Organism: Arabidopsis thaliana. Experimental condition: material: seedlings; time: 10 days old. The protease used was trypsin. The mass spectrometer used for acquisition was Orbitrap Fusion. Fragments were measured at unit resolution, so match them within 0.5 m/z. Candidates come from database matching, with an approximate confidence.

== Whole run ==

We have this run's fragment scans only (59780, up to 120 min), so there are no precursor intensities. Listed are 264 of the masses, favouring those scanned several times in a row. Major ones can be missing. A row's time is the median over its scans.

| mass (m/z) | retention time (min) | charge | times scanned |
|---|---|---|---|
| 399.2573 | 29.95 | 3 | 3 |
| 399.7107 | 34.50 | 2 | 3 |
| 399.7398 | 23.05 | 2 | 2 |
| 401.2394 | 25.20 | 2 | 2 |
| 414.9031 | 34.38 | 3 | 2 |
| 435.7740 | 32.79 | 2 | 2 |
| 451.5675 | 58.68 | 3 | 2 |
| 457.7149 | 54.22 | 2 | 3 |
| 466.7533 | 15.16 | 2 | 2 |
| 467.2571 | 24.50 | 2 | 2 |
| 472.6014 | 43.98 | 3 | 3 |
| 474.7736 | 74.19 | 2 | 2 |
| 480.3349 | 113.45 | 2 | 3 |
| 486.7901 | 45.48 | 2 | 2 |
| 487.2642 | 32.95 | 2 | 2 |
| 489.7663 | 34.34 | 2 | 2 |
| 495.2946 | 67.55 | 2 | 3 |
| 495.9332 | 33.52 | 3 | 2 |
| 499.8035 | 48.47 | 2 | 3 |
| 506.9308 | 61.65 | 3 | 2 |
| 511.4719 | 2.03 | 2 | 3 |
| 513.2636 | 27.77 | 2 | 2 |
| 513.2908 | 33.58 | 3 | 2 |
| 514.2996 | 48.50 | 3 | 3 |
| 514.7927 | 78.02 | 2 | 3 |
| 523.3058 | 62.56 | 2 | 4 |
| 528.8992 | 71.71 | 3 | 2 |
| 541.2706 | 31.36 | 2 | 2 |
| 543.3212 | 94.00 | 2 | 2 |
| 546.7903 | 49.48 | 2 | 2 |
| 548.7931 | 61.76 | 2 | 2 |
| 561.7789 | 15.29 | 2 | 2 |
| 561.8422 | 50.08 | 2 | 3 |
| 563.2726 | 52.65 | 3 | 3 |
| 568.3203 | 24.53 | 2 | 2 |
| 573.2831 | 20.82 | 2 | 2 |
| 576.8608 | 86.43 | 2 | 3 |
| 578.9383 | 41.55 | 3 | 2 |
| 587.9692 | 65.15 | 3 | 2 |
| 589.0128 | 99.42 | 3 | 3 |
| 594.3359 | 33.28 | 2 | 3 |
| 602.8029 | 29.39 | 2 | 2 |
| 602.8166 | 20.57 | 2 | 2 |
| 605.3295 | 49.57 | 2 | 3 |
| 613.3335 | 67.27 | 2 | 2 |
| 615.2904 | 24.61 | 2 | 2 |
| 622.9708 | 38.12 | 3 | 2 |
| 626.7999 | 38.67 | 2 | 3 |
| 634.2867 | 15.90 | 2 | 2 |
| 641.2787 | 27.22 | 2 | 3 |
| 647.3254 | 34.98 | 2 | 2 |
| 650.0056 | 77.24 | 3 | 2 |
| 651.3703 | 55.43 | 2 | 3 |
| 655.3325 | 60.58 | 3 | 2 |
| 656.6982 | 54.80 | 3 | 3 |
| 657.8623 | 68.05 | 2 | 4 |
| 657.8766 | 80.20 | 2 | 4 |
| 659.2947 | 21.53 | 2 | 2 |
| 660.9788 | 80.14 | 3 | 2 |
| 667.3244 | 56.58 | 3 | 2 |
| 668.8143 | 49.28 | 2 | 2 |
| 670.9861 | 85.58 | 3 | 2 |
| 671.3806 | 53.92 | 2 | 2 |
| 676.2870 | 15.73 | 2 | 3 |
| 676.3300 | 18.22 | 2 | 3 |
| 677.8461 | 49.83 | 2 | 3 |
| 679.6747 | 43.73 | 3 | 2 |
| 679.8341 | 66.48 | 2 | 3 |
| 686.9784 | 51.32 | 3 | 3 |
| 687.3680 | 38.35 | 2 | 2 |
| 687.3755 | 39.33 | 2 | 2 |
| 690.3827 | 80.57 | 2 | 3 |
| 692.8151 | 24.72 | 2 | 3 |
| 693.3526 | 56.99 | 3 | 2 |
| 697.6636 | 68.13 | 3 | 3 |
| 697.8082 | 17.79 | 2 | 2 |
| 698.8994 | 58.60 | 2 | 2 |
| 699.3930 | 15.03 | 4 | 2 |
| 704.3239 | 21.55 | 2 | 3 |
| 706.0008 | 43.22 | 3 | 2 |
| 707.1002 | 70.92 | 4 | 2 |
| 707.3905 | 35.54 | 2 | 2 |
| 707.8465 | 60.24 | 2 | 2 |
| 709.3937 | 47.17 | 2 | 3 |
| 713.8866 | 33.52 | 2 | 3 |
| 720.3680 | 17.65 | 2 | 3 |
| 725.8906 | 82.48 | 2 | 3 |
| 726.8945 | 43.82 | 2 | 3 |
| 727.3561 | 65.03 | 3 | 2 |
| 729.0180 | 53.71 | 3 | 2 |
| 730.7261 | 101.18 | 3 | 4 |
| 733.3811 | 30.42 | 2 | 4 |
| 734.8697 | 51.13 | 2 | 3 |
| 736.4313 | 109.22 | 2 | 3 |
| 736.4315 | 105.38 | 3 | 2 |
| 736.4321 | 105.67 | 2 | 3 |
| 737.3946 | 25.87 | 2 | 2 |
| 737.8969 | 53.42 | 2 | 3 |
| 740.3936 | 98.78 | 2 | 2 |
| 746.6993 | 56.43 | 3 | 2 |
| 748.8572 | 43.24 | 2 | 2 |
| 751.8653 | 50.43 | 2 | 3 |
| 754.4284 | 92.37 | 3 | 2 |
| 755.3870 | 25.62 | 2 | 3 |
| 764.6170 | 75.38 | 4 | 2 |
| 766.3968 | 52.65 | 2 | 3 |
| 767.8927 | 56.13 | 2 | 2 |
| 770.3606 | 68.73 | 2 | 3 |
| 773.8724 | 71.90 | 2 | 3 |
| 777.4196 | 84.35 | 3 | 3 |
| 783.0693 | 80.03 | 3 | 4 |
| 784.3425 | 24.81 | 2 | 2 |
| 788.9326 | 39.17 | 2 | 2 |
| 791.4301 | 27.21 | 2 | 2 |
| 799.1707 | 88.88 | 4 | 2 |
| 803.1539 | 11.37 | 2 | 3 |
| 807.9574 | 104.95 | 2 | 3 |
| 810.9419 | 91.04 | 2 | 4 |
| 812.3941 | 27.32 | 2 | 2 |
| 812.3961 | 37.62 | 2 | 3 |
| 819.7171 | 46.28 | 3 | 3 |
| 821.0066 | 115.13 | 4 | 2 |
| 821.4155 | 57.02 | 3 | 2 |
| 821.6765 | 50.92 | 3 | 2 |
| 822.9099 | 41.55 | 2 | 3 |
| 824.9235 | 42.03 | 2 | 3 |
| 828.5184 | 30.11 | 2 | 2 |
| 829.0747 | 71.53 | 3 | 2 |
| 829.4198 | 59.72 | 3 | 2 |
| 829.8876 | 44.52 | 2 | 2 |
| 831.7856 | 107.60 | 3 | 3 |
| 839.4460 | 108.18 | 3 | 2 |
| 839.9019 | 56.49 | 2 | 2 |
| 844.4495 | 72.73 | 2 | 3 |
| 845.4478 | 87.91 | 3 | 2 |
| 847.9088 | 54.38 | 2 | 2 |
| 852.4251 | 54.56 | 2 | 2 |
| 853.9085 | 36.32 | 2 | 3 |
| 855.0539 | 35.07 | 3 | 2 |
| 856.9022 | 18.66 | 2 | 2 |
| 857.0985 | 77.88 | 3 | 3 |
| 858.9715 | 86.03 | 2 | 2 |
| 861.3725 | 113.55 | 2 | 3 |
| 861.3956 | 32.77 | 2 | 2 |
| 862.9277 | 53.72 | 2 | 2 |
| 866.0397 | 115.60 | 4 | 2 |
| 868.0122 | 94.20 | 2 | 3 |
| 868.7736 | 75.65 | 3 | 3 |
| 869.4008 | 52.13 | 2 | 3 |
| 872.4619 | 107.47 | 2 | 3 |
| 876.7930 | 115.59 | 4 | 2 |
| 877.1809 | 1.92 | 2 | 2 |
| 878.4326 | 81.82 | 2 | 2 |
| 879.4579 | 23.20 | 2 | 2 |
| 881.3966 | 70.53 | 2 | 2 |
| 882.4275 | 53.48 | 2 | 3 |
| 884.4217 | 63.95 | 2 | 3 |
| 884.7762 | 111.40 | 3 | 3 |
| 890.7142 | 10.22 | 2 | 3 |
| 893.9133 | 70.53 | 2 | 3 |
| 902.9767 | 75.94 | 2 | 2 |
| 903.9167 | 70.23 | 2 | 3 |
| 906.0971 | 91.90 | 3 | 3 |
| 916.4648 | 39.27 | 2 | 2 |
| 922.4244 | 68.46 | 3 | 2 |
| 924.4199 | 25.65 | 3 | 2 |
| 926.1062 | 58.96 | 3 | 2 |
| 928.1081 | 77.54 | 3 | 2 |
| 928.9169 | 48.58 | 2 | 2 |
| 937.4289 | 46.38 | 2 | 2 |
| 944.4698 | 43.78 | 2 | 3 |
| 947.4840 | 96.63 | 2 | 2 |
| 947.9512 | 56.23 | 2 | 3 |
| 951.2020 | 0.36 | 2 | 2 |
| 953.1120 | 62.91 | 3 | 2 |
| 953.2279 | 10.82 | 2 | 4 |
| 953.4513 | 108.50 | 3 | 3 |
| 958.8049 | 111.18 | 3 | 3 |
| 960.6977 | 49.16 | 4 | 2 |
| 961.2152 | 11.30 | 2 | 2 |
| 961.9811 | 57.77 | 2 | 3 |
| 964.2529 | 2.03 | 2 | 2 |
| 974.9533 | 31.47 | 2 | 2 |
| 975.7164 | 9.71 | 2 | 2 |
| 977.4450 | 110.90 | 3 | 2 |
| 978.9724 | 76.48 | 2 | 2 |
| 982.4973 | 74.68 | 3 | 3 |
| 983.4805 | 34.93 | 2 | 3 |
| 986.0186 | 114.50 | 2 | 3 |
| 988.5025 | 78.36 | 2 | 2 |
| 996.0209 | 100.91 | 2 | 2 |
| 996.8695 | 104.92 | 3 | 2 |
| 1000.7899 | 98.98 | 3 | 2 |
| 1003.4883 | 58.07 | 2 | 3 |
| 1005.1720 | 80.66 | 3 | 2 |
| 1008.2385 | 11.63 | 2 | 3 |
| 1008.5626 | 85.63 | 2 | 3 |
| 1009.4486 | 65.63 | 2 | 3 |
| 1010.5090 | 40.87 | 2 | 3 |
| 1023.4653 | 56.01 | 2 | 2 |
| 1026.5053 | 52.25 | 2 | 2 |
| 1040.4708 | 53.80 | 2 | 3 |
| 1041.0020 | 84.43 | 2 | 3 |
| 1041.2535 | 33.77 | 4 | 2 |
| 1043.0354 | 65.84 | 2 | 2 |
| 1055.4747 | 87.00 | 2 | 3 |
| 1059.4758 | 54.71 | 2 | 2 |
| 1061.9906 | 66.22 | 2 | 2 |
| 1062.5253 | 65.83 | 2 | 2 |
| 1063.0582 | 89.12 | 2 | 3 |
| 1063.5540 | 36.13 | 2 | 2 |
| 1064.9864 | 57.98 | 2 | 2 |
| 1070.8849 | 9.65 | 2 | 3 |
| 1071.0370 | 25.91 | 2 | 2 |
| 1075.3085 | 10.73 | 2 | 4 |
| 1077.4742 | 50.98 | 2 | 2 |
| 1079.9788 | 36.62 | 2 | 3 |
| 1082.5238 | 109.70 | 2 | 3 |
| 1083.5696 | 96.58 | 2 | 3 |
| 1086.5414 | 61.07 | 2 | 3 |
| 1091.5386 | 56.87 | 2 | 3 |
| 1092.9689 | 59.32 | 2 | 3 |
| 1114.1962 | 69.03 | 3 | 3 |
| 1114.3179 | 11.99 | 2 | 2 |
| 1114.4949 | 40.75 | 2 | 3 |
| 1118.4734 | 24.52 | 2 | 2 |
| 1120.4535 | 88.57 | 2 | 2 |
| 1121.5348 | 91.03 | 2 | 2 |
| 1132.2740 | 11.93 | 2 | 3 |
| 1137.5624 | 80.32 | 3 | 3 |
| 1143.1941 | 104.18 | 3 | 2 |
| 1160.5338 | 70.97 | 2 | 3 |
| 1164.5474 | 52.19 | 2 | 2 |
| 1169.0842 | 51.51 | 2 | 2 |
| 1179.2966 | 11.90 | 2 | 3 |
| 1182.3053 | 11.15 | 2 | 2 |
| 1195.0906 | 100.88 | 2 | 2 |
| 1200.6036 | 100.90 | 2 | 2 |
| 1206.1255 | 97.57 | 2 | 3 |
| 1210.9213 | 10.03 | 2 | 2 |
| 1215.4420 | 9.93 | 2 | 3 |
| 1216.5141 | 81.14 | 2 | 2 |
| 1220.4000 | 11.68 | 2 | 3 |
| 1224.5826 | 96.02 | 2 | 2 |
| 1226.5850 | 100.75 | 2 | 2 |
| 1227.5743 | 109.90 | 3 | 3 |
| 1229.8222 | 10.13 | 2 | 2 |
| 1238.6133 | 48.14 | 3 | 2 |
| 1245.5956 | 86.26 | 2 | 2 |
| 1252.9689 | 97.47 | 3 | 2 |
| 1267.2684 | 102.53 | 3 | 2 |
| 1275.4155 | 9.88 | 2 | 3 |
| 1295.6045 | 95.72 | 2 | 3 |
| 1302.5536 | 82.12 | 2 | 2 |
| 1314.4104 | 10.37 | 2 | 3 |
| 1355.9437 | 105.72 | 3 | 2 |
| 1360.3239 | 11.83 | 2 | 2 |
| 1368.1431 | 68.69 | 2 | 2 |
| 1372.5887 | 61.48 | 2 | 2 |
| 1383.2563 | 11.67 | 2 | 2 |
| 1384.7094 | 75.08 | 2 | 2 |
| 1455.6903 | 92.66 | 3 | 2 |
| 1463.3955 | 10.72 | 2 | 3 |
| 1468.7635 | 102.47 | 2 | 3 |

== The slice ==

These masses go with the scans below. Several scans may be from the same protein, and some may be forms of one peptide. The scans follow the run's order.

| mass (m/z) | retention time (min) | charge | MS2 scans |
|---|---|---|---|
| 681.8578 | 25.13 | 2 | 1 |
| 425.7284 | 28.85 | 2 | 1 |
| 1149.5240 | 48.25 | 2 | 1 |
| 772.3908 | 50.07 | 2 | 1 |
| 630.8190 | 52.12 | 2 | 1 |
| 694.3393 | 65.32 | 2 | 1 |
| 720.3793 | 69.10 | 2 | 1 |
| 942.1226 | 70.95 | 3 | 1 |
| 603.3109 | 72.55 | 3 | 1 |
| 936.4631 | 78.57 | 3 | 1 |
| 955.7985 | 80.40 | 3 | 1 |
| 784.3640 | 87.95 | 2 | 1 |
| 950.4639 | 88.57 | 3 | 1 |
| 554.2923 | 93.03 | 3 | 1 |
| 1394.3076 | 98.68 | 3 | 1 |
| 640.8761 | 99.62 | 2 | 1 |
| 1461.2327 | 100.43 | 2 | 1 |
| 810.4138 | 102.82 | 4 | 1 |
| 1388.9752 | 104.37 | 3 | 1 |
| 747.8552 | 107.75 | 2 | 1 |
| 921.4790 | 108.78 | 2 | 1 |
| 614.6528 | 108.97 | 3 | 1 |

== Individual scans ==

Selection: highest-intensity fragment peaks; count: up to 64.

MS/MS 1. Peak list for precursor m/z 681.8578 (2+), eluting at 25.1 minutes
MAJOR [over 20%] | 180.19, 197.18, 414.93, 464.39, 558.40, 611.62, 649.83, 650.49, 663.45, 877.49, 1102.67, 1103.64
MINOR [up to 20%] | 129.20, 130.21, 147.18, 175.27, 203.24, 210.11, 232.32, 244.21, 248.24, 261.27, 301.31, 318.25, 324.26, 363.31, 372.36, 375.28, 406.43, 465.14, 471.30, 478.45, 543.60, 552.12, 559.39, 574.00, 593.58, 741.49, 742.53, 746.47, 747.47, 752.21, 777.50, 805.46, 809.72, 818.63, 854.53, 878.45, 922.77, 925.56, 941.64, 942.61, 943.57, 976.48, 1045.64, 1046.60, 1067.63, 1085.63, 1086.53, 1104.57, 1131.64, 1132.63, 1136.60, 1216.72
Ranked matches:
1. IM[+15.9949]GPNYIPGEKK | 90%
Source protein: Elongation factor 2 (LOS1, Q9ASR1)
Assignments: 558.40 (y(5)) | 1102.67 (y(10)) | 1103.64 (y(10) iso1) | 552.12 (y(10)(2+)) | 261.27 (b(2)) | 147.18 (y(1)) | 559.39 (y(5) iso1) | 129.20 (y(1)-H2O) | 1085.63 (y(10)-NH3) | 805.46 (b(7)) | 1045.64 (y(9)) | 244.21 (b(2)-NH3) | 318.25 (b(3)) | 1046.60 (y(9) iso1) | 777.50 (a(7)) | 942.61 (b(9)-NH3) | 941.64 (b(9)-H2O) | 1216.72 (b(11)) | 1086.53 (y(10)-NH3 iso1)

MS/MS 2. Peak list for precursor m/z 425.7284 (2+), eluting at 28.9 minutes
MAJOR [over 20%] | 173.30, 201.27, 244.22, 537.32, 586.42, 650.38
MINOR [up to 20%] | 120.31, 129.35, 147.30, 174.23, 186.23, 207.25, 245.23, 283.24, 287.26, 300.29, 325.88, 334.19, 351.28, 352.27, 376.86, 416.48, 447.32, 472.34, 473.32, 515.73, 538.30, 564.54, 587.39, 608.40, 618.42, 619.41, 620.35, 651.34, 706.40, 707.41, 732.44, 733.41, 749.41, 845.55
Ranked matches:
1. TVIWM[+15.9949]GK | 85%
2. anything else | 15%
Source protein: Elongation factor 2 (LOS1, Q9ASR1)
Assignments: 173.30 (a(2)) | 650.38 (y(5)) | 537.32 (y(4)) | 201.27 (b(2)) | 351.28 (y(3)) | 651.34 (y(5) iso1) | 538.30 (y(4) iso1) | 325.88 (y(5)(2+)) | 619.41 (a(5)) | 472.34 (a(4)) | 147.30 (y(1)) | 186.23 (y(2)-H2O) | 334.19 (y(3)-NH3) | 352.27 (y(3) iso1) | 732.44 (y(6)-NH3) | 749.41 (y(6)) | 733.41 (y(6)-NH3 iso1)

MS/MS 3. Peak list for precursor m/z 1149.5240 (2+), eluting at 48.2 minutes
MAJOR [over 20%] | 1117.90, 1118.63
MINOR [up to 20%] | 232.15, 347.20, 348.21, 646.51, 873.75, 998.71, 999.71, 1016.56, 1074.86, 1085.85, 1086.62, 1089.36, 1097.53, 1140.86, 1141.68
Ranked matches:
1. LYM[+15.9949]EARPM[+15.9949]EEGLAEAIDDGR | 90%
Source protein: Elongation factor 2 (LOS1, Q9ASR1)
Assignments: 232.15 (y(2)) | 347.20 (y(3)) | 873.75 (y(16)(2+)) | 998.71 (y(10)-H2O) | 999.71 (y(10)-H2O iso1)

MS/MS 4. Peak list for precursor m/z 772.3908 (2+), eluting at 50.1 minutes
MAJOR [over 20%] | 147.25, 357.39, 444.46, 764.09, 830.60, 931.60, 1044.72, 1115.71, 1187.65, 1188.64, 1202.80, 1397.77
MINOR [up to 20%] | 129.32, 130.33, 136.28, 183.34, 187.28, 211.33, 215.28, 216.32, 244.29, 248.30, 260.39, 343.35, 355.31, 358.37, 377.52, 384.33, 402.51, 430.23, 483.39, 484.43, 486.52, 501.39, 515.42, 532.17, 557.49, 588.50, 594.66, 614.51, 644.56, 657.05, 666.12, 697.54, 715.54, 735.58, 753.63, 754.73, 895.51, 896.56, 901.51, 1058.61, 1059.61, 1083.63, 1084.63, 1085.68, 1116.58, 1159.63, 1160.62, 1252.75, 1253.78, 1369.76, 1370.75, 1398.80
Ranked matches:
1. RGFVQFC[+57.0215]YEPIK | 99%
Source protein: Elongation factor 2 (LOS1, Q9ASR1)
Assignments: 1187.65 (b(9)) | 357.39 (y(3)) | 1188.64 (b(9) iso1) | 147.25 (y(1)) | 1397.77 (b(11)) | 1398.80 (b(11) iso1) | 1159.63 (a(9)) | 343.35 (b(3)-H2O) | 657.05 (y(10)-H2O(2+)) | 129.32 (a(1) or y(1)-H2O) | 1058.61 (b(8)) | 895.51 (b(7)) | 136.28 (Imm-Y) | 358.37 (y(3) iso1) | 1059.61 (b(8) iso1) | 1084.63 (y(8)) | 1369.76 (y(11)-H2O or a(11)) | 896.56 (b(7) iso1) | 588.50 (b(5)) | 735.58 (b(6)) | 666.12 (y(10)(2+)) | 486.52 (y(4)) | 260.39 (y(2))

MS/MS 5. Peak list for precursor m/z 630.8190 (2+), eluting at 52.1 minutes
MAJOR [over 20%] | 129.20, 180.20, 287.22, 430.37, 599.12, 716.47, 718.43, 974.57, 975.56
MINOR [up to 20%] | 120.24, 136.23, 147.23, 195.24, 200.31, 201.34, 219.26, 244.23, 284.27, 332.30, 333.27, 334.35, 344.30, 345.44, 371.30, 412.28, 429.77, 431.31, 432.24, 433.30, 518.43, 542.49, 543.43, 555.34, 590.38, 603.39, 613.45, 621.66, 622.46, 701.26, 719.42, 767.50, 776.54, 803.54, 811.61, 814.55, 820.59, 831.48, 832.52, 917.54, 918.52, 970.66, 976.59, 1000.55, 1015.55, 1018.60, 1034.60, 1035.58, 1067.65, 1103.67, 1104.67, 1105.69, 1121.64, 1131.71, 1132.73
Ranked matches:
1. [+42.0106]-IMGPNYIPGEK | 75%
2. anything else | 25%
Source protein: Elongation factor 2 (LOS1, Q9ASR1), if the peptide is right
Assignments: 430.37 (y(4)) | 974.57 (y(9)) | 975.56 (y(9) iso1) | 718.43 (b(6)) | 287.22 (b(2)) | 129.20 (y(1)-H2O) | 431.31 (y(4) iso1) | 136.23 (Imm-Y) | 147.23 (y(1)) | 831.48 (b(7)) | 344.30 (b(3)) | 543.43 (y(5)) | 719.42 (b(6) iso1) | 917.54 (y(8)) | 555.34 (b(5)) | 333.27 (y(3)) | 412.28 (y(4)-H2O) | 832.52 (b(7) iso1) | 918.52 (y(8) iso1) | 814.55 (b(7)-NH3) | 820.59 (y(7)) | 1105.69 (y(10))

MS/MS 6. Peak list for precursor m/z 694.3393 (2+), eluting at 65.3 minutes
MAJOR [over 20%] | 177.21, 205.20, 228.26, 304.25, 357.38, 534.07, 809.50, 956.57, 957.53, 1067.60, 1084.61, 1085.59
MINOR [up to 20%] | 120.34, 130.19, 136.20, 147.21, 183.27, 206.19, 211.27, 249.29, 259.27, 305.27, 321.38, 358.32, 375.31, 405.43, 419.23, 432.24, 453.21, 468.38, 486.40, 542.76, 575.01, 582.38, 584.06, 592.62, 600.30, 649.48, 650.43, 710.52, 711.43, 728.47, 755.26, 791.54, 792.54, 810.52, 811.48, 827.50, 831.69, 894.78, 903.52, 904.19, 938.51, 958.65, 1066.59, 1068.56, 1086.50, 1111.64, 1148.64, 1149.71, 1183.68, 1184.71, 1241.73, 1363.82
Relative to scan 4, this peptide measures about 156.10 Da lighter. Shared peaks include scan 4's y(1), y(3), y(4) and y(8). Shifted by that mass: that scan's b(5) to 432.24 (b(4) here), b(11) to 1241.73 (b(10) here).
Ranked matches:
1. GFVQFC[+57.0215]YEPIK | 99%
Source protein: Elongation factor 2 (LOS1, Q9ASR1)
Assignments: 956.57 (y(7)) | 1084.61 (y(8)) | 205.20 (b(2)) | 357.38 (y(3)) | 957.53 (y(7) iso1) | 177.21 (a(2)) | 809.50 (y(6)) | 1085.59 (y(8) iso1) | 534.07 (y(8)-H2O(2+)) | 1067.60 (y(8)-NH3) | 304.25 (b(3)) | 810.52 (y(6) iso1) | 1183.68 (y(9)) | 649.48 (y(5)) | 147.21 (y(1)) | 1068.56 (y(8)-NH3 iso1) | 486.40 (y(4)) | 1184.71 (y(9) iso1) | 120.34 (Imm-F) | 468.38 (y(4)-H2O) | 136.20 (Imm-Y) | 358.32 (y(3) iso1) | 130.19 (y(1)-NH3) | 650.43 (y(5) iso1) | 1066.59 (y(8)-H2O) | 432.24 (b(4)) | 592.62 (y(9)(2+)) | 405.43 (y(6)(2+)) | 542.76 (y(8)(2+)) | 938.51 (y(7)-H2O) | 792.54 (y(6)-NH3) | 791.54 (y(6)-H2O) | 1241.73 (b(10)) | 1111.64 (b(9)-NH3)

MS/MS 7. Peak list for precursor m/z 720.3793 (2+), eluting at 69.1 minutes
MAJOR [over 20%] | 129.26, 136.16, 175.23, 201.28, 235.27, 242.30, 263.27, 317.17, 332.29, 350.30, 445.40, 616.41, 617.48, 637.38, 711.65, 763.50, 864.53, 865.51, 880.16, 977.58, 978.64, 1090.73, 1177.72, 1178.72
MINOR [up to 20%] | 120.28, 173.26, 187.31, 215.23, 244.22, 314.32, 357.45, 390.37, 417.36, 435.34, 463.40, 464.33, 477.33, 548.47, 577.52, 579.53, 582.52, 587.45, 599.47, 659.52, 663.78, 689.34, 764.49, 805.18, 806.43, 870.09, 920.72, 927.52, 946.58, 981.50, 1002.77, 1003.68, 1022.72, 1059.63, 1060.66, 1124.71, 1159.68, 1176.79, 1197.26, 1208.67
Ranked matches:
1. YVSLLTFPESQR | 99%
Source protein: Peptidase A1 domain-containing protein (At1g66180, A0A5S9WPU0)
Assignments: 864.53 (y(7)) | 235.27 (a(2)) | 1177.72 (y(10)) | 616.41 (y(5)) | 977.58 (y(8)) | 865.51 (y(7) iso1) | 763.50 (y(6)) | 1178.72 (y(10) iso1) | 711.65 (precursor-H2O(2+)) | 263.27 (b(2)) | 978.64 (y(8) iso1) | 350.30 (b(3)) | 175.23 (y(1)) | 332.29 (b(3)-H2O) | 617.48 (y(5) iso1) | 445.40 (b(4)-H2O) | 1090.73 (y(9)) | 764.49 (y(6) iso1) | 120.28 (Imm-F) | 659.52 (b(6)-H2O) | 548.47 (a(5)) | 599.47 (y(5)-NH3) | 463.40 (b(4)) | 435.34 (a(4)) | 390.37 (y(3)) | 1159.68 (y(10)-H2O) | 1022.72 (a(9))

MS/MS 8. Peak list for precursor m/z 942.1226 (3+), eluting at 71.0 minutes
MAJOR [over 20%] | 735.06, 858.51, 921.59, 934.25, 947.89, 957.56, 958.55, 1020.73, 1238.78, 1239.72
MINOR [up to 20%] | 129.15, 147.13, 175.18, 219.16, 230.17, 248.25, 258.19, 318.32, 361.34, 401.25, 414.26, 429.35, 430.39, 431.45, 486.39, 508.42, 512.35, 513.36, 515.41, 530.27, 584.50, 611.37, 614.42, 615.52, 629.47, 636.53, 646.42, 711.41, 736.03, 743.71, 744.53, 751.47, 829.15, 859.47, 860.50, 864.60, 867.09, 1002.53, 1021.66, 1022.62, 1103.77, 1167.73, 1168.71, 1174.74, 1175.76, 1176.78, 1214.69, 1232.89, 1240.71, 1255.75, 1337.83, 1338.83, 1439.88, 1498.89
Ranked matches:
1. RQETVEDVPC[+57.0215]GN[+0.9840]TVAM[+15.9949]VGLDQFITK | 90%
Source protein: Elongation factor 2 (LOS1, Q9ASR1)
Assignments: 957.56 (b(8)) | 958.55 (b(8) iso1) | 934.25 (y(17)(2+)) | 921.59 (y(8)) | 858.51 (b(7)) | 1238.78 (y(11)) | 1239.72 (y(11) iso1) | 1020.73 (y(9)) | 744.53 (b(13)(2+)) | 859.47 (b(7) iso1) | 1167.73 (y(10)) | 248.25 (y(2)) | 751.47 (y(6)) | 1168.71 (y(10) iso1) | 1021.66 (y(9) iso1) | 1337.83 (y(12)) | 258.19 (b(4)(2+)) | 864.60 (y(7)) | 636.53 (y(5)) | 614.42 (b(5)) | 361.34 (y(3)) | 1214.69 (b(10)) | 508.42 (y(4)) | 1338.83 (y(12) iso1) | 147.13 (y(1)) | 230.17 (y(2)-H2O) | 515.41 (b(4)) | 584.50 (y(10)(2+)) | 1232.89 (b(22)(2+)) | 414.26 (b(3)) | 615.52 (b(5) iso1)

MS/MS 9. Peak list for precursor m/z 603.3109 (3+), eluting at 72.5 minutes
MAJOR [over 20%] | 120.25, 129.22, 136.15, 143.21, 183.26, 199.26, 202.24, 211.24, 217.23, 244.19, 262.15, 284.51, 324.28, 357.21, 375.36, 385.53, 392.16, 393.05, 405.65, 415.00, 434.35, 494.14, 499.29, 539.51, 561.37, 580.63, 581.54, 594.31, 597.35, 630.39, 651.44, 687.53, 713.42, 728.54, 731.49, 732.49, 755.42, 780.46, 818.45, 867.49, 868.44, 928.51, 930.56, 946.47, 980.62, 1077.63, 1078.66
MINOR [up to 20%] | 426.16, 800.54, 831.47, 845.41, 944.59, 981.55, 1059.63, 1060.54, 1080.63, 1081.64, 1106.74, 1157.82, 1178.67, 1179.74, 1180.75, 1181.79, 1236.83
Ranked matches:
1. GLKEAMTPLSEFEDKL | 99%
Source protein: Elongation factor 2 (LOS1, Q9ASR1)
Assignments: 539.51 (y(9)(2+)) | 867.49 (y(7)) | 731.49 (b(7)) | 651.44 (y(5)) | 713.42 (b(7)-H2O) | 120.25 (Imm-F) | 868.44 (y(7) iso1) | 1077.63 (y(9)) | 143.21 (a(2)) | 630.39 (b(6)) | 732.49 (b(7) iso1) | 375.36 (y(3)) | 780.46 (y(6)) | 597.35 (precursor-H2O(3+)) | 415.00 (b(8)(2+)) | 755.42 (y(13)(2+)) | 980.62 (y(8)) | 357.21 (y(3)-H2O or b(7)-H2O(2+)) | 1078.66 (y(9) iso1) | 434.35 (y(7)(2+)) | 499.29 (b(5)) | 981.55 (y(8) iso1) | 1059.63 (y(9)-H2O) | 1157.82 (b(11)) | 1178.67 (y(10))

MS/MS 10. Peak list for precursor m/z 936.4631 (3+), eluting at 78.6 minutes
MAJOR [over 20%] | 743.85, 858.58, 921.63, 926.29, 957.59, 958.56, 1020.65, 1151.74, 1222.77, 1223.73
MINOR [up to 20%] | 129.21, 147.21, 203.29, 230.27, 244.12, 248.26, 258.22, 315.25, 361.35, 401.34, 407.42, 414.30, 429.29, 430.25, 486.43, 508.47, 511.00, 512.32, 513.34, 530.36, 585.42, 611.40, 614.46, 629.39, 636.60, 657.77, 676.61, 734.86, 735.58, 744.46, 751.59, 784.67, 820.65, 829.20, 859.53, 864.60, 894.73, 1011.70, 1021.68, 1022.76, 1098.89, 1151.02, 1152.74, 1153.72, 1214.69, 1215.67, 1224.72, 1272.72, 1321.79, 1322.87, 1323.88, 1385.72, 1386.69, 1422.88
Compared with scan 8, this peptide measures about 16.98 Da lighter. Shared peaks include that scan's y(1), y(2), y(3), y(4), y(6), y(7), y(8) and y(9).
Ranked matches:
1. RQETVEDVPC[+57.0215]GNTVAMVGLDQFITK | 99%
Source protein: Elongation factor 2 (LOS1, Q9ASR1)
Assignments: 957.59 (b(8)) | 921.63 (y(8)) | 1222.77 (y(11)) | 958.56 (b(8) iso1) | 926.29 (y(17)(2+)) | 1223.73 (y(11) iso1) | 858.58 (b(7)) | 1020.65 (y(9)) | 743.85 (b(13)(2+)) | 1151.74 (y(10)) | 829.20 (b(15)(2+)) | 1021.68 (y(9) iso1) | 1152.74 (y(10) iso1) | 734.86 (b(13)-H2O(2+)) | 784.67 (b(14)-H2O(2+)) | 859.53 (b(7) iso1) | 248.26 (y(2)) | 894.73 (b(16)(2+)) | 751.59 (y(6)) | 864.60 (y(7)) | 1321.79 (y(12)) | 1322.87 (y(12) iso1) | 636.60 (b(11)(2+) or y(5)) | 614.46 (b(5)) | 1214.69 (b(10)) | 258.22 (b(4)(2+)) | 508.47 (y(4)) | 361.35 (y(3)) | 147.21 (y(1)) | 230.27 (y(2)-H2O) | 414.30 (b(3)) | 1386.69 (b(12) iso1) | 511.00 (y(9)(2+)) | 1422.88 (y(13)) | 1385.72 (b(12))

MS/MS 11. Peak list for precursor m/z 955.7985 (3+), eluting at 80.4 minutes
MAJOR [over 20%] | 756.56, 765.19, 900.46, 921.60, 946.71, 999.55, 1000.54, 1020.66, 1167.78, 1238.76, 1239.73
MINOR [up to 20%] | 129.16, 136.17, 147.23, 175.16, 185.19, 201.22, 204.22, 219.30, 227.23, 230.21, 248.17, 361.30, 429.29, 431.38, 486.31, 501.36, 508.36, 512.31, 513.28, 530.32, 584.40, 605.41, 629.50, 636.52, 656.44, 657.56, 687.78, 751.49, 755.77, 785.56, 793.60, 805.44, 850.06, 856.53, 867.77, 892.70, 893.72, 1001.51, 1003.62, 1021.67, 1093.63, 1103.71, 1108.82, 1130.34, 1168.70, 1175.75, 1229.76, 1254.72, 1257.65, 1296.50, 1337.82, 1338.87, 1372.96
Compared with scan 8, the neutral mass is about 41.03 Da heavier. Shared peaks include scan 8's y(5), y(6), y(8), y(9), y(10), y(10)(2+), y(11) and y(12). Shifted by that mass, divided by the ion's charge: scan 8's b(13)(2+) to 765.19.
Ranked matches:
1. [+42.0106]-RQETVEDVPC[+57.0215]GNTVAM[+15.9949]VGLDQFITK | 55%
2. anything else | 45%
Source protein: Elongation factor 2 (LOS1, Q9ASR1), if the peptide is right
Assignments: 999.55 (b(8)) | 921.60 (y(8)) | 1000.54 (b(8) iso1) | 900.46 (b(7)) | 1238.76 (y(11)) | 765.19 (b(13)(2+)) | 1239.73 (y(11) iso1) | 1020.66 (y(9)) | 1167.78 (y(10)) | 805.44 (y(15)(2+) or b(14)-H2O(2+)) | 1021.67 (y(9) iso1) | 656.44 (b(5)) | 1337.82 (y(12)) | 1168.70 (y(10) iso1) | 248.17 (y(2)) | 850.06 (b(15)(2+)) | 1003.62 (y(9)-NH3) | 636.52 (y(5)) | 129.16 (y(1)-H2O) | 751.49 (y(6)) | 785.56 (b(6)) | 508.36 (y(4)) | 147.23 (y(1)) | 230.21 (y(2)-H2O) | 584.40 (y(10)(2+)) | 361.30 (y(3)) | 1338.87 (y(12) iso1)

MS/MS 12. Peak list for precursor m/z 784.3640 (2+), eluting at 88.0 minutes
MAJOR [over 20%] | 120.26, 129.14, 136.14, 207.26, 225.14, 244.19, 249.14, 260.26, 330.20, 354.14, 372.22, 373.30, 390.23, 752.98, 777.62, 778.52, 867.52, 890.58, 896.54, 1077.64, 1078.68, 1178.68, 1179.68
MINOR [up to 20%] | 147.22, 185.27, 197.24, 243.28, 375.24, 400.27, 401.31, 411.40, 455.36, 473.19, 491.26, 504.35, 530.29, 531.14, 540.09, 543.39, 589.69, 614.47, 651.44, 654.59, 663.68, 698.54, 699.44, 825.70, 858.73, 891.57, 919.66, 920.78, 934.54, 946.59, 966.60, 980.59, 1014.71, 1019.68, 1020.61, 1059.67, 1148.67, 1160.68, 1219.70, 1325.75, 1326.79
Ranked matches:
1. [+42.0106]-EAM[+15.9949]TPLSEFEDKL | 50%
2. anything else | 50%
Source protein: Elongation factor 2 (LOS1, Q9ASR1), if the peptide is right
Assignments: 1077.64 (y(9)) | 1078.68 (y(9) iso1) | 225.14 (b(2)-H2O) | 1178.68 (y(10)) | 1179.68 (y(10) iso1) | 867.52 (y(7)) | 260.26 (y(2)) | 390.23 (b(3)) | 372.22 (b(3)-H2O) | 120.26 (Imm-F) | 375.24 (y(3)) | 243.28 (y(2)-NH3 or b(2)) | 651.44 (y(5)) | 1325.75 (y(11)) | 663.68 (y(11)(2+)) | 980.59 (y(8)) | 473.19 (b(4)-H2O) | 504.35 (y(4)) | 1326.79 (y(11) iso1) | 491.26 (b(4)) | 1160.68 (y(10)-H2O)

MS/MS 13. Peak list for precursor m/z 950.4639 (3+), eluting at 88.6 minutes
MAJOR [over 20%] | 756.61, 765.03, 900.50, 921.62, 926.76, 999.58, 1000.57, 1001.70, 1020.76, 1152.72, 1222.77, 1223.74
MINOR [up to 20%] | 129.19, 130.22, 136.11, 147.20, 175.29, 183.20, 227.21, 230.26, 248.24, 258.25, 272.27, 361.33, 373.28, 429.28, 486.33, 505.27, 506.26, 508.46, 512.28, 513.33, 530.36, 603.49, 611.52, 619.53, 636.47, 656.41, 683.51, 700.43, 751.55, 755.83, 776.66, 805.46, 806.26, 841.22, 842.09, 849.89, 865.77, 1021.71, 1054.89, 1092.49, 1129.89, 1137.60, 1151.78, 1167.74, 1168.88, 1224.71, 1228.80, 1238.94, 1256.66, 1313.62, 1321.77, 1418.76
Ranked matches: no reliable match

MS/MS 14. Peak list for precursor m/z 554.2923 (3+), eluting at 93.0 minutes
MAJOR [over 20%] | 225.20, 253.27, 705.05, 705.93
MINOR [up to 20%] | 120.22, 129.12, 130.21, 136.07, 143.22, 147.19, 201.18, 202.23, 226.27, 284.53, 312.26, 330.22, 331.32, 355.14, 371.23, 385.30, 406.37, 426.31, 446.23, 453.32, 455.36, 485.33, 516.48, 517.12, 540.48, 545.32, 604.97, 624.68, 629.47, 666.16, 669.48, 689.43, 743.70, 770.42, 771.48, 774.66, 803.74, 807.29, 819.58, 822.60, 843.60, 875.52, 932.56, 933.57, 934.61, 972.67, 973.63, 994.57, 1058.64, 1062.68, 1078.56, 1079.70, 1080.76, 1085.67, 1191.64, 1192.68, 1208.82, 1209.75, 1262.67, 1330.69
Ranked matches:
1. [+26.0157]-ILAEEFGWDKDLAK | 80%
2. anything else | 20%
Source protein: Elongation factor 2 (LOS1, Q9ASR1), if the peptide is right
Assignments: 705.05 (y(12)(2+)) | 225.20 (a(2)) | 253.27 (b(2)) | 147.19 (y(1)) | 604.97 (y(10)(2+)) | 130.21 (y(1)-NH3) | 201.18 (y(2)-NH3) | 129.12 (y(1)-H2O) | 932.56 (y(8)) | 540.48 (y(9)(2+)) | 120.22 (Imm-F) | 669.48 (y(11)(2+)) | 453.32 (b(4)) | 689.43 (y(6)) | 331.32 (y(3)) | 1079.70 (y(9)) | 446.23 (y(4)) | 666.16 (b(11)(2+)) | 875.52 (y(7)) | 1208.82 (y(10)) | 1080.76 (y(9) iso1) | 972.67 (b(8)) | 1191.64 (y(10)-NH3) | 1062.68 (y(9)-NH3) | 1330.69 (b(11)) | 1209.75 (y(10) iso1) | 1192.68 (y(10)-NH3 iso1) | 973.63 (b(8) iso1)

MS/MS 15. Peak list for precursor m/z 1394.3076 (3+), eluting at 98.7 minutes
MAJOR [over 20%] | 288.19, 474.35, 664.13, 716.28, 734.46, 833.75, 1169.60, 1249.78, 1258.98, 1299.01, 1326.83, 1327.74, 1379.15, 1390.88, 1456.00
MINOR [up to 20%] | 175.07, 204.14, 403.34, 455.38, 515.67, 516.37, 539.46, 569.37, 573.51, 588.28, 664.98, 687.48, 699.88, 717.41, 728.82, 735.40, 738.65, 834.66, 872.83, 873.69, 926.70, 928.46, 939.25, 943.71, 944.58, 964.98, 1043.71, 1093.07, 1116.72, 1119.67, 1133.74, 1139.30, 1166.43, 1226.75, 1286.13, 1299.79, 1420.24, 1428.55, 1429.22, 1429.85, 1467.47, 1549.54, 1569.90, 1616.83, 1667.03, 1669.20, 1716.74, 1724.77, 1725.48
Ranked matches:
1. AATSGQAFPQC[+57.0215]VFDHWEM[+15.9949]M[+15.9949]SSDPLEPGTQASVLVADIR | 90%
Source protein: Elongation factor 2 (LOS1, Q9ASR1)
Assignments: 1326.83 (y(13)) | 664.13 (y(13)(2+)) | 1327.74 (y(13) iso1) | 1258.98 (b(22)(2+)) | 288.19 (y(2)) | 833.75 (y(16)(2+)) | 734.46 (b(8)) | 1249.78 (b(22)-H2O(2+)) | 1456.00 (y(14)) | 474.35 (y(4)) | 943.71 (y(9)) | 1428.55 (b(25)(2+)) | 569.37 (b(7)-H2O) | 573.51 (y(5)) | 403.34 (y(3)) | 926.70 (y(9)-NH3) | 516.37 (b(6)) | 944.58 (y(9) iso1) | 735.40 (b(8) iso1) | 1119.67 (b(11)) | 175.07 (y(1)) | 1724.77 (y(30)(2+)) | 1667.03 (y(29)-H2O(2+))

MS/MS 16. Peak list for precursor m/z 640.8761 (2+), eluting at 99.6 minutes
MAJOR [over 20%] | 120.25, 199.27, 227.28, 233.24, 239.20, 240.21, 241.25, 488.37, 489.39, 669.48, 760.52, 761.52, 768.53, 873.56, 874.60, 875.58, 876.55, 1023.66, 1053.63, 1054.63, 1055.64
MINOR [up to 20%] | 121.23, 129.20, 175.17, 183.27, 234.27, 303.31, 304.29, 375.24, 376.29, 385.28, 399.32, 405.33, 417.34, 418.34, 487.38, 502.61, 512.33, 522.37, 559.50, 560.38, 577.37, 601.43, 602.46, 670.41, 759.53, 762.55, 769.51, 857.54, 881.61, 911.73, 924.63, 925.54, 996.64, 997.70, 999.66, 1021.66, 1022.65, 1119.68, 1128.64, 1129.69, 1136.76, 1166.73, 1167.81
Ranked matches:
1. LIGDLVFVFTR picked at isotope +1 | 99%
Source protein: Peptidase A1 domain-containing protein (At1g66180, A0A5S9WPU0)
Assignments: 1053.63 (y(9)) | 199.27 (a(2)) | 1054.63 (y(9) iso1) | 669.48 (y(5)) | 120.25 (Imm-F) | 227.28 (b(2)) | 768.53 (y(6)) | 881.61 (y(7)) | 670.41 (y(5) iso1) | 769.51 (y(6) iso1) | 857.54 (b(8)) | 399.32 (b(4)) | 405.33 (y(3)-H2O) | 522.37 (y(4)) | 175.17 (y(1)) | 996.64 (y(8)) | 512.33 (b(5)) | 1166.73 (y(10)) | 1167.81 (y(10) iso1) | 997.70 (y(8) iso1)

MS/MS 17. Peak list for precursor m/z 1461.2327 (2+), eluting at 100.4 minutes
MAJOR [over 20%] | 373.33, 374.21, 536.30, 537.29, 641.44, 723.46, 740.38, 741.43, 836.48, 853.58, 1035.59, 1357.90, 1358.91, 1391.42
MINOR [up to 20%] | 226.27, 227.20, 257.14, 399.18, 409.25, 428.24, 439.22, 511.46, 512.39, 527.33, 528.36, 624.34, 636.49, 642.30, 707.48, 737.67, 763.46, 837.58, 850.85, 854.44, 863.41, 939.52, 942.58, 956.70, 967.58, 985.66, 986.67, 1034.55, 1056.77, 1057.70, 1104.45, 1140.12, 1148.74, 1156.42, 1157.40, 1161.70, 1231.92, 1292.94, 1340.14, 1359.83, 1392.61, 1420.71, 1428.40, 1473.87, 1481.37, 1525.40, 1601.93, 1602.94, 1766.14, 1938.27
Ranked matches:
1. VIENANVIMATYEDPLLGDVQ[+0.9840]VYPEK | 60%
2. anything else | 40%
Source protein: Elongation factor 2 (LOS1, Q9ASR1), if the peptide is right
Assignments: 373.33 (y(3)) | 536.30 (y(4)) | 1358.91 (y(12)) | 740.38 (b(7)) | 723.46 (b(7)-NH3) | 1035.59 (y(9)) | 853.58 (b(8)) | 537.29 (y(4) iso1) | 741.43 (b(7) iso1) | 836.48 (b(8)-NH3) | 641.44 (b(6)) | 374.21 (y(3) iso1) | 854.44 (b(8) iso1) | 1473.87 (y(13)) | 527.33 (b(5)) | 1602.94 (y(14)) | 863.41 (y(7)) | 967.58 (b(9)-NH3) | 737.67 (y(13)(2+)) | 1359.83 (y(12) iso1) | 439.22 (b(4)-NH3) | 624.34 (b(6)-NH3) | 1148.74 (y(10)) | 642.30 (b(6) iso1) | 956.70 (a(9))

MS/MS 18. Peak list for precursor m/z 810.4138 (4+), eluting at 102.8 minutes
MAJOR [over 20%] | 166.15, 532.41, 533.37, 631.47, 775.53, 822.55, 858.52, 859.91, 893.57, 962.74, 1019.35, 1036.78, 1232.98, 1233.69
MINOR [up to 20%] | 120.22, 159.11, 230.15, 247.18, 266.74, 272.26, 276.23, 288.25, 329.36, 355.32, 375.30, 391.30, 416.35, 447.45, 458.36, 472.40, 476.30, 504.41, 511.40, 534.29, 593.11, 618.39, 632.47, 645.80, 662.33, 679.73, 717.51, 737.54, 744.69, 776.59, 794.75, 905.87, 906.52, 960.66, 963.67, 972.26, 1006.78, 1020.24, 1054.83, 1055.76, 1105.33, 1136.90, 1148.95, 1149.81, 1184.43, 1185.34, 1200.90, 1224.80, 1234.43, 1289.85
Ranked matches:
1. VM[+15.9949]QTWLPASTALLEM[+15.9949]MIFHLPSPHTAQR | 50%
2. VM[+15.9949]QTWLPASTALLEMM[+15.9949]IFHLPSPHTAQR | 45%
Same sequence; the site is what is uncertain.
Source protein: Elongation factor 2 (LOS1, Q9ASR1)
Assignments, assuming the first: 822.55 (y(22)(3+)) | 1232.98 (y(22)(2+)) | 859.91 (y(23)(3+)) | 962.74 (y(16)(2+)) | 1019.35 (y(17)(2+)) | 893.57 (y(8)) | 775.53 (b(6)) | 1054.83 (y(18)(2+)) | 247.18 (b(2)) | 1148.95 (y(20)(2+)) | 905.87 (y(15)(2+)) | 1105.33 (y(19)(2+)) | 1184.43 (y(21)(2+)) | 776.59 (b(6) iso1) | 120.22 (Imm-F) | 476.30 (b(4)) | 159.11 (Imm-W) | 662.33 (b(5)) | 375.30 (b(3)) | 472.40 (b(8)(2+)) | 1006.78 (y(9)) | 447.45 (y(8)(2+)) | 355.32 (y(6)(2+))

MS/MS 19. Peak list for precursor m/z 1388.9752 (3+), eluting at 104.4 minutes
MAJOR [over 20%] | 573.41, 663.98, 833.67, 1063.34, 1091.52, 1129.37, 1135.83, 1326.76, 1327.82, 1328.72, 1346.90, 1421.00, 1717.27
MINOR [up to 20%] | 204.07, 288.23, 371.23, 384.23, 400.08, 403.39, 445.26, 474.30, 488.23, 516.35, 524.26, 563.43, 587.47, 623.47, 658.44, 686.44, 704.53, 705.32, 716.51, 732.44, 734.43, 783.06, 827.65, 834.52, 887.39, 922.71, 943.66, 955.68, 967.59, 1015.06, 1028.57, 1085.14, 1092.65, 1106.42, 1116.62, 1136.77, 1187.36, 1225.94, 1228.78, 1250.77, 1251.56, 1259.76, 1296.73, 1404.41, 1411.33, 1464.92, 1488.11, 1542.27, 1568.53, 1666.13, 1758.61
Ranked matches:
1. AATSGQAFPQC[+57.0215]VFDHWEMM[+15.9949]SSDPLEPGTQASVLVADIR | 45%
2. AATSGQAFPQC[+57.0215]VFDHWEM[+15.9949]MSSDPLEPGTQASVLVADIR | 45%
Same sequence; the site is what is uncertain.
Source protein: Elongation factor 2 (LOS1, Q9ASR1)
Assignments, assuming the first: 1326.76 (y(13)) | 1327.82 (y(13) iso1) | 663.98 (y(13)(2+)) | 833.67 (y(16)(2+)) | 1091.52 (a(11)) | 573.41 (y(5)) | 686.44 (y(6)) | 288.23 (y(2)) | 1106.42 (b(19)(2+) or y(29)-H2O(3+)) | 474.30 (y(4)) | 1250.77 (b(22)(2+)) | 734.43 (b(8)) | 488.23 (a(6)) | 403.39 (y(3)) | 1411.33 (b(25)-H2O(2+)) | 1488.11 (b(27)-H2O(2+)) | 943.66 (y(9)) | 516.35 (b(6)) | 1464.92 (y(26)-H2O(2+))

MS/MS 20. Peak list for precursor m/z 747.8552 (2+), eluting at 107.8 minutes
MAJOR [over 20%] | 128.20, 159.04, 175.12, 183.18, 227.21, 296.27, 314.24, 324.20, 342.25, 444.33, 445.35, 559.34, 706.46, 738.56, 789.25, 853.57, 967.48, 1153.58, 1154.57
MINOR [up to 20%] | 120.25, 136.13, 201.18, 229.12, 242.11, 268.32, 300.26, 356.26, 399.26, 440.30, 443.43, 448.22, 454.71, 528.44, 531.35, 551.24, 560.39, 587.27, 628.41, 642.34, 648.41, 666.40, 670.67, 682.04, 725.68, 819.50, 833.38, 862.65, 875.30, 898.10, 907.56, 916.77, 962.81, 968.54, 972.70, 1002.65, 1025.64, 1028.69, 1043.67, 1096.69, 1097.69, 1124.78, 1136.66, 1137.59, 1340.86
Ranked matches:
1. [+42.0106]-LWGENFFDPATR | 85%
2. anything else | 15%
Source protein: Elongation factor 2 (LOS1, Q9ASR1)
Assignments: 444.33 (y(4)) | 1153.58 (y(10)) | 1154.57 (y(10) iso1) | 314.24 (a(2)) | 706.46 (y(6)) | 967.48 (y(8)) | 128.20 (a(1)) | 342.25 (b(2)) | 324.20 (b(2)-H2O) | 853.57 (y(7)) | 445.35 (y(4) iso1) | 559.34 (y(5)) | 159.04 (Imm-W) | 175.12 (y(1)) | 399.26 (b(3)) | 120.25 (Imm-F) | 968.54 (y(8) iso1) | 528.44 (b(4)) | 642.34 (b(5)) | 1096.69 (y(9))

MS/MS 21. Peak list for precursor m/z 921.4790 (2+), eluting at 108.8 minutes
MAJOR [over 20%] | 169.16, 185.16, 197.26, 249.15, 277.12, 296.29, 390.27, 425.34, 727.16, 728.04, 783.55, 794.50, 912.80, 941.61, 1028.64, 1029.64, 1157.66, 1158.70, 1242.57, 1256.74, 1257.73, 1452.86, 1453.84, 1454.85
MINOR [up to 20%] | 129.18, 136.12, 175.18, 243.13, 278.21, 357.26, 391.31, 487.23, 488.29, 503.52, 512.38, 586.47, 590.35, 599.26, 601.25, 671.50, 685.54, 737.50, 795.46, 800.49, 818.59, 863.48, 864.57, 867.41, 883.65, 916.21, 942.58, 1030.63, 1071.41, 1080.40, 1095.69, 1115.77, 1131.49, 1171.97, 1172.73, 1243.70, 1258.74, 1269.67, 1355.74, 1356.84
Ranked matches:
1. [+42.0106]-AYLPVVESFGFSSQLR | 80%
2. anything else | 20%
Source protein: Elongation factor 2 (LOS1, Q9ASR1), if the peptide is right
Assignments: 1452.86 (y(13)) | 277.12 (b(2)) | 727.16 (y(13)(2+)) | 1453.84 (y(13) iso1) | 1157.66 (y(10)) | 249.15 (a(2)) | 1256.74 (y(11)) | 794.50 (y(7)) | 1158.70 (y(10) iso1) | 1028.64 (y(9)) | 1257.73 (y(11) iso1) | 1029.64 (y(9) iso1) | 941.61 (y(8)) | 912.80 (precursor-H2O(2+)) | 390.27 (b(3)) | 783.55 (y(14)(2+)) | 795.46 (y(7) iso1) | 136.12 (Imm-Y) | 590.35 (y(5)) | 175.18 (y(1)) | 503.52 (y(4)) | 737.50 (y(6)) | 1355.74 (y(12)) | 942.58 (y(8) iso1) | 487.23 (b(4)) | 586.47 (b(5)) | 883.65 (b(8)-H2O) | 685.54 (b(6))

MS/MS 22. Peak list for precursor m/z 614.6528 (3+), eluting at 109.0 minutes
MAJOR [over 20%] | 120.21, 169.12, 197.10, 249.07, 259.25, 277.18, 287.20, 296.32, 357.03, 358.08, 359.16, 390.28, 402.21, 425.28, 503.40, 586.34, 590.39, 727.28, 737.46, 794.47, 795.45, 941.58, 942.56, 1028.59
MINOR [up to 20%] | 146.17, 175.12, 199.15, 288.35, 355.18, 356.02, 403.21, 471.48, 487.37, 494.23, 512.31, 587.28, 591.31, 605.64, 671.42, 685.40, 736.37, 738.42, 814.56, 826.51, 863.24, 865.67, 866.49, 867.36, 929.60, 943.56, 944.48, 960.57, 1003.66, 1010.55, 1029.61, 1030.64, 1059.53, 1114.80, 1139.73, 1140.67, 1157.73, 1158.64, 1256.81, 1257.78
Ranked matches:
1. [+42.0106]-AYLPVVESFGFSSQLR | 85%
2. anything else | 15%
Source protein: Elongation factor 2 (LOS1, Q9ASR1)
Assignments: 794.47 (y(7)) | 941.58 (y(8)) | 277.18 (b(2)) | 590.39 (y(5)) | 120.21 (Imm-F) | 259.25 (b(2)-H2O) | 737.46 (y(6)) | 795.45 (y(7) iso1) | 942.56 (y(8) iso1) | 249.07 (a(2)) | 586.34 (b(5)) | 390.28 (b(3)) | 727.28 (y(13)(2+)) | 503.40 (y(4)) | 1028.59 (y(9)) | 175.12 (y(1)) | 738.42 (y(6) iso1) | 685.40 (b(6)) | 591.31 (y(5) iso1) | 1157.73 (y(10)) | 487.37 (b(4)) | 1029.61 (y(9) iso1) | 587.28 (b(5) iso1) | 471.48 (y(8)(2+)) | 814.56 (b(7)) | 1158.64 (y(10) iso1) | 1256.81 (y(11)) | 1139.73 (y(10)-H2O) | 1010.55 (y(9)-H2O)

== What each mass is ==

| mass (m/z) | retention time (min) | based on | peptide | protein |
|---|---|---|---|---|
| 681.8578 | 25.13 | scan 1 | IM[+15.9949]GPNYIPGEKK | LOS1 |
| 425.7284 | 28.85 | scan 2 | TVIWM[+15.9949]GK | LOS1 |
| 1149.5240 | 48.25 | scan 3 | LYM[+15.9949]EARPM[+15.9949]EEGLAEAIDDGR | LOS1 |
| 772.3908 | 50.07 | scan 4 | RGFVQFC[+57.0215]YEPIK | LOS1 |
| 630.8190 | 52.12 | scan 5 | [+42.0106]-IMGPNYIPGEK (uncertain) | LOS1, if the peptide is right |
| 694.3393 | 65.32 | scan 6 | GFVQFC[+57.0215]YEPIK | LOS1 |
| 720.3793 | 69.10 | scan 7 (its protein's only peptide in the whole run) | YVSLLTFPESQR | Peptidase A1 domain-containing protein (A0A5S9WPU0) (rests on one peptide) |
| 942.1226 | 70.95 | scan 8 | RQETVEDVPC[+57.0215]GN[+0.9840]TVAM[+15.9949]VGLDQFITK | LOS1 |
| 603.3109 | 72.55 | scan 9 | GLKEAMTPLSEFEDKL | LOS1 |
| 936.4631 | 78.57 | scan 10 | RQETVEDVPC[+57.0215]GNTVAMVGLDQFITK | LOS1 |
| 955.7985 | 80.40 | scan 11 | [+42.0106]-RQETVEDVPC[+57.0215]GNTVAM[+15.9949]VGLDQFITK (uncertain) | LOS1, if the peptide is right |
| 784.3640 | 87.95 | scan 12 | [+42.0106]-EAM[+15.9949]TPLSEFEDKL (only a guess) | LOS1, if the peptide is right |
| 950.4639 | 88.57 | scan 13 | unknown | - |
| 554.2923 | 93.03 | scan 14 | [+26.0157]-ILAEEFGWDKDLAK (uncertain) | LOS1, if the peptide is right |
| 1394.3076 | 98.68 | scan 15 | AATSGQAFPQC[+57.0215]VFDHWEM[+15.9949]M[+15.9949]SSDPLEPGTQASVLVADIR | LOS1 |
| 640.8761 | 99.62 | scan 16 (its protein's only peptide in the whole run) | LIGDLVFVFTR picked at isotope +1 | Peptidase A1 domain-containing protein (A0A5S9WPU0) (rests on one peptide) |
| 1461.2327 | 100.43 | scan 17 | VIENANVIMATYEDPLLGDVQ[+0.9840]VYPEK (uncertain) | LOS1, if the peptide is right |
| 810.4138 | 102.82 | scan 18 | VM[+15.9949]QTWLPASTALLEM[+15.9949]MIFHLPSPHTAQR (site uncertain) | LOS1 |
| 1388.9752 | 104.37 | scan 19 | AATSGQAFPQC[+57.0215]VFDHWEMM[+15.9949]SSDPLEPGTQASVLVADIR (site uncertain) | LOS1 |
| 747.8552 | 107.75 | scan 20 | [+42.0106]-LWGENFFDPATR | LOS1 |
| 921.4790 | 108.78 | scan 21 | [+42.0106]-AYLPVVESFGFSSQLR (uncertain) | LOS1, if the peptide is right |
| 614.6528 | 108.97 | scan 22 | [+42.0106]-AYLPVVESFGFSSQLR | LOS1 |

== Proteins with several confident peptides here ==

- Scans 1, 2, 3, 4, 6, 8, 9, 10, 15, 18, 19, 20 and 22: 11 peptides of Elongation factor 2 (LOS1, Q9ASR1). These scans cover residues 244-255, 269-280, 321-348, 411-422, 432-463, 587-606, 771-824 and 828-843 of its 843 residues. Scans 5, 11, 12, 14, 17 and 21 may belong here too.
- Scans 7 and 16: 2 peptides of Peptidase A1 domain-containing protein (At1g66180, A0A5S9WPU0). These scans cover residues 247-258 and 353-363 of its 430 residues.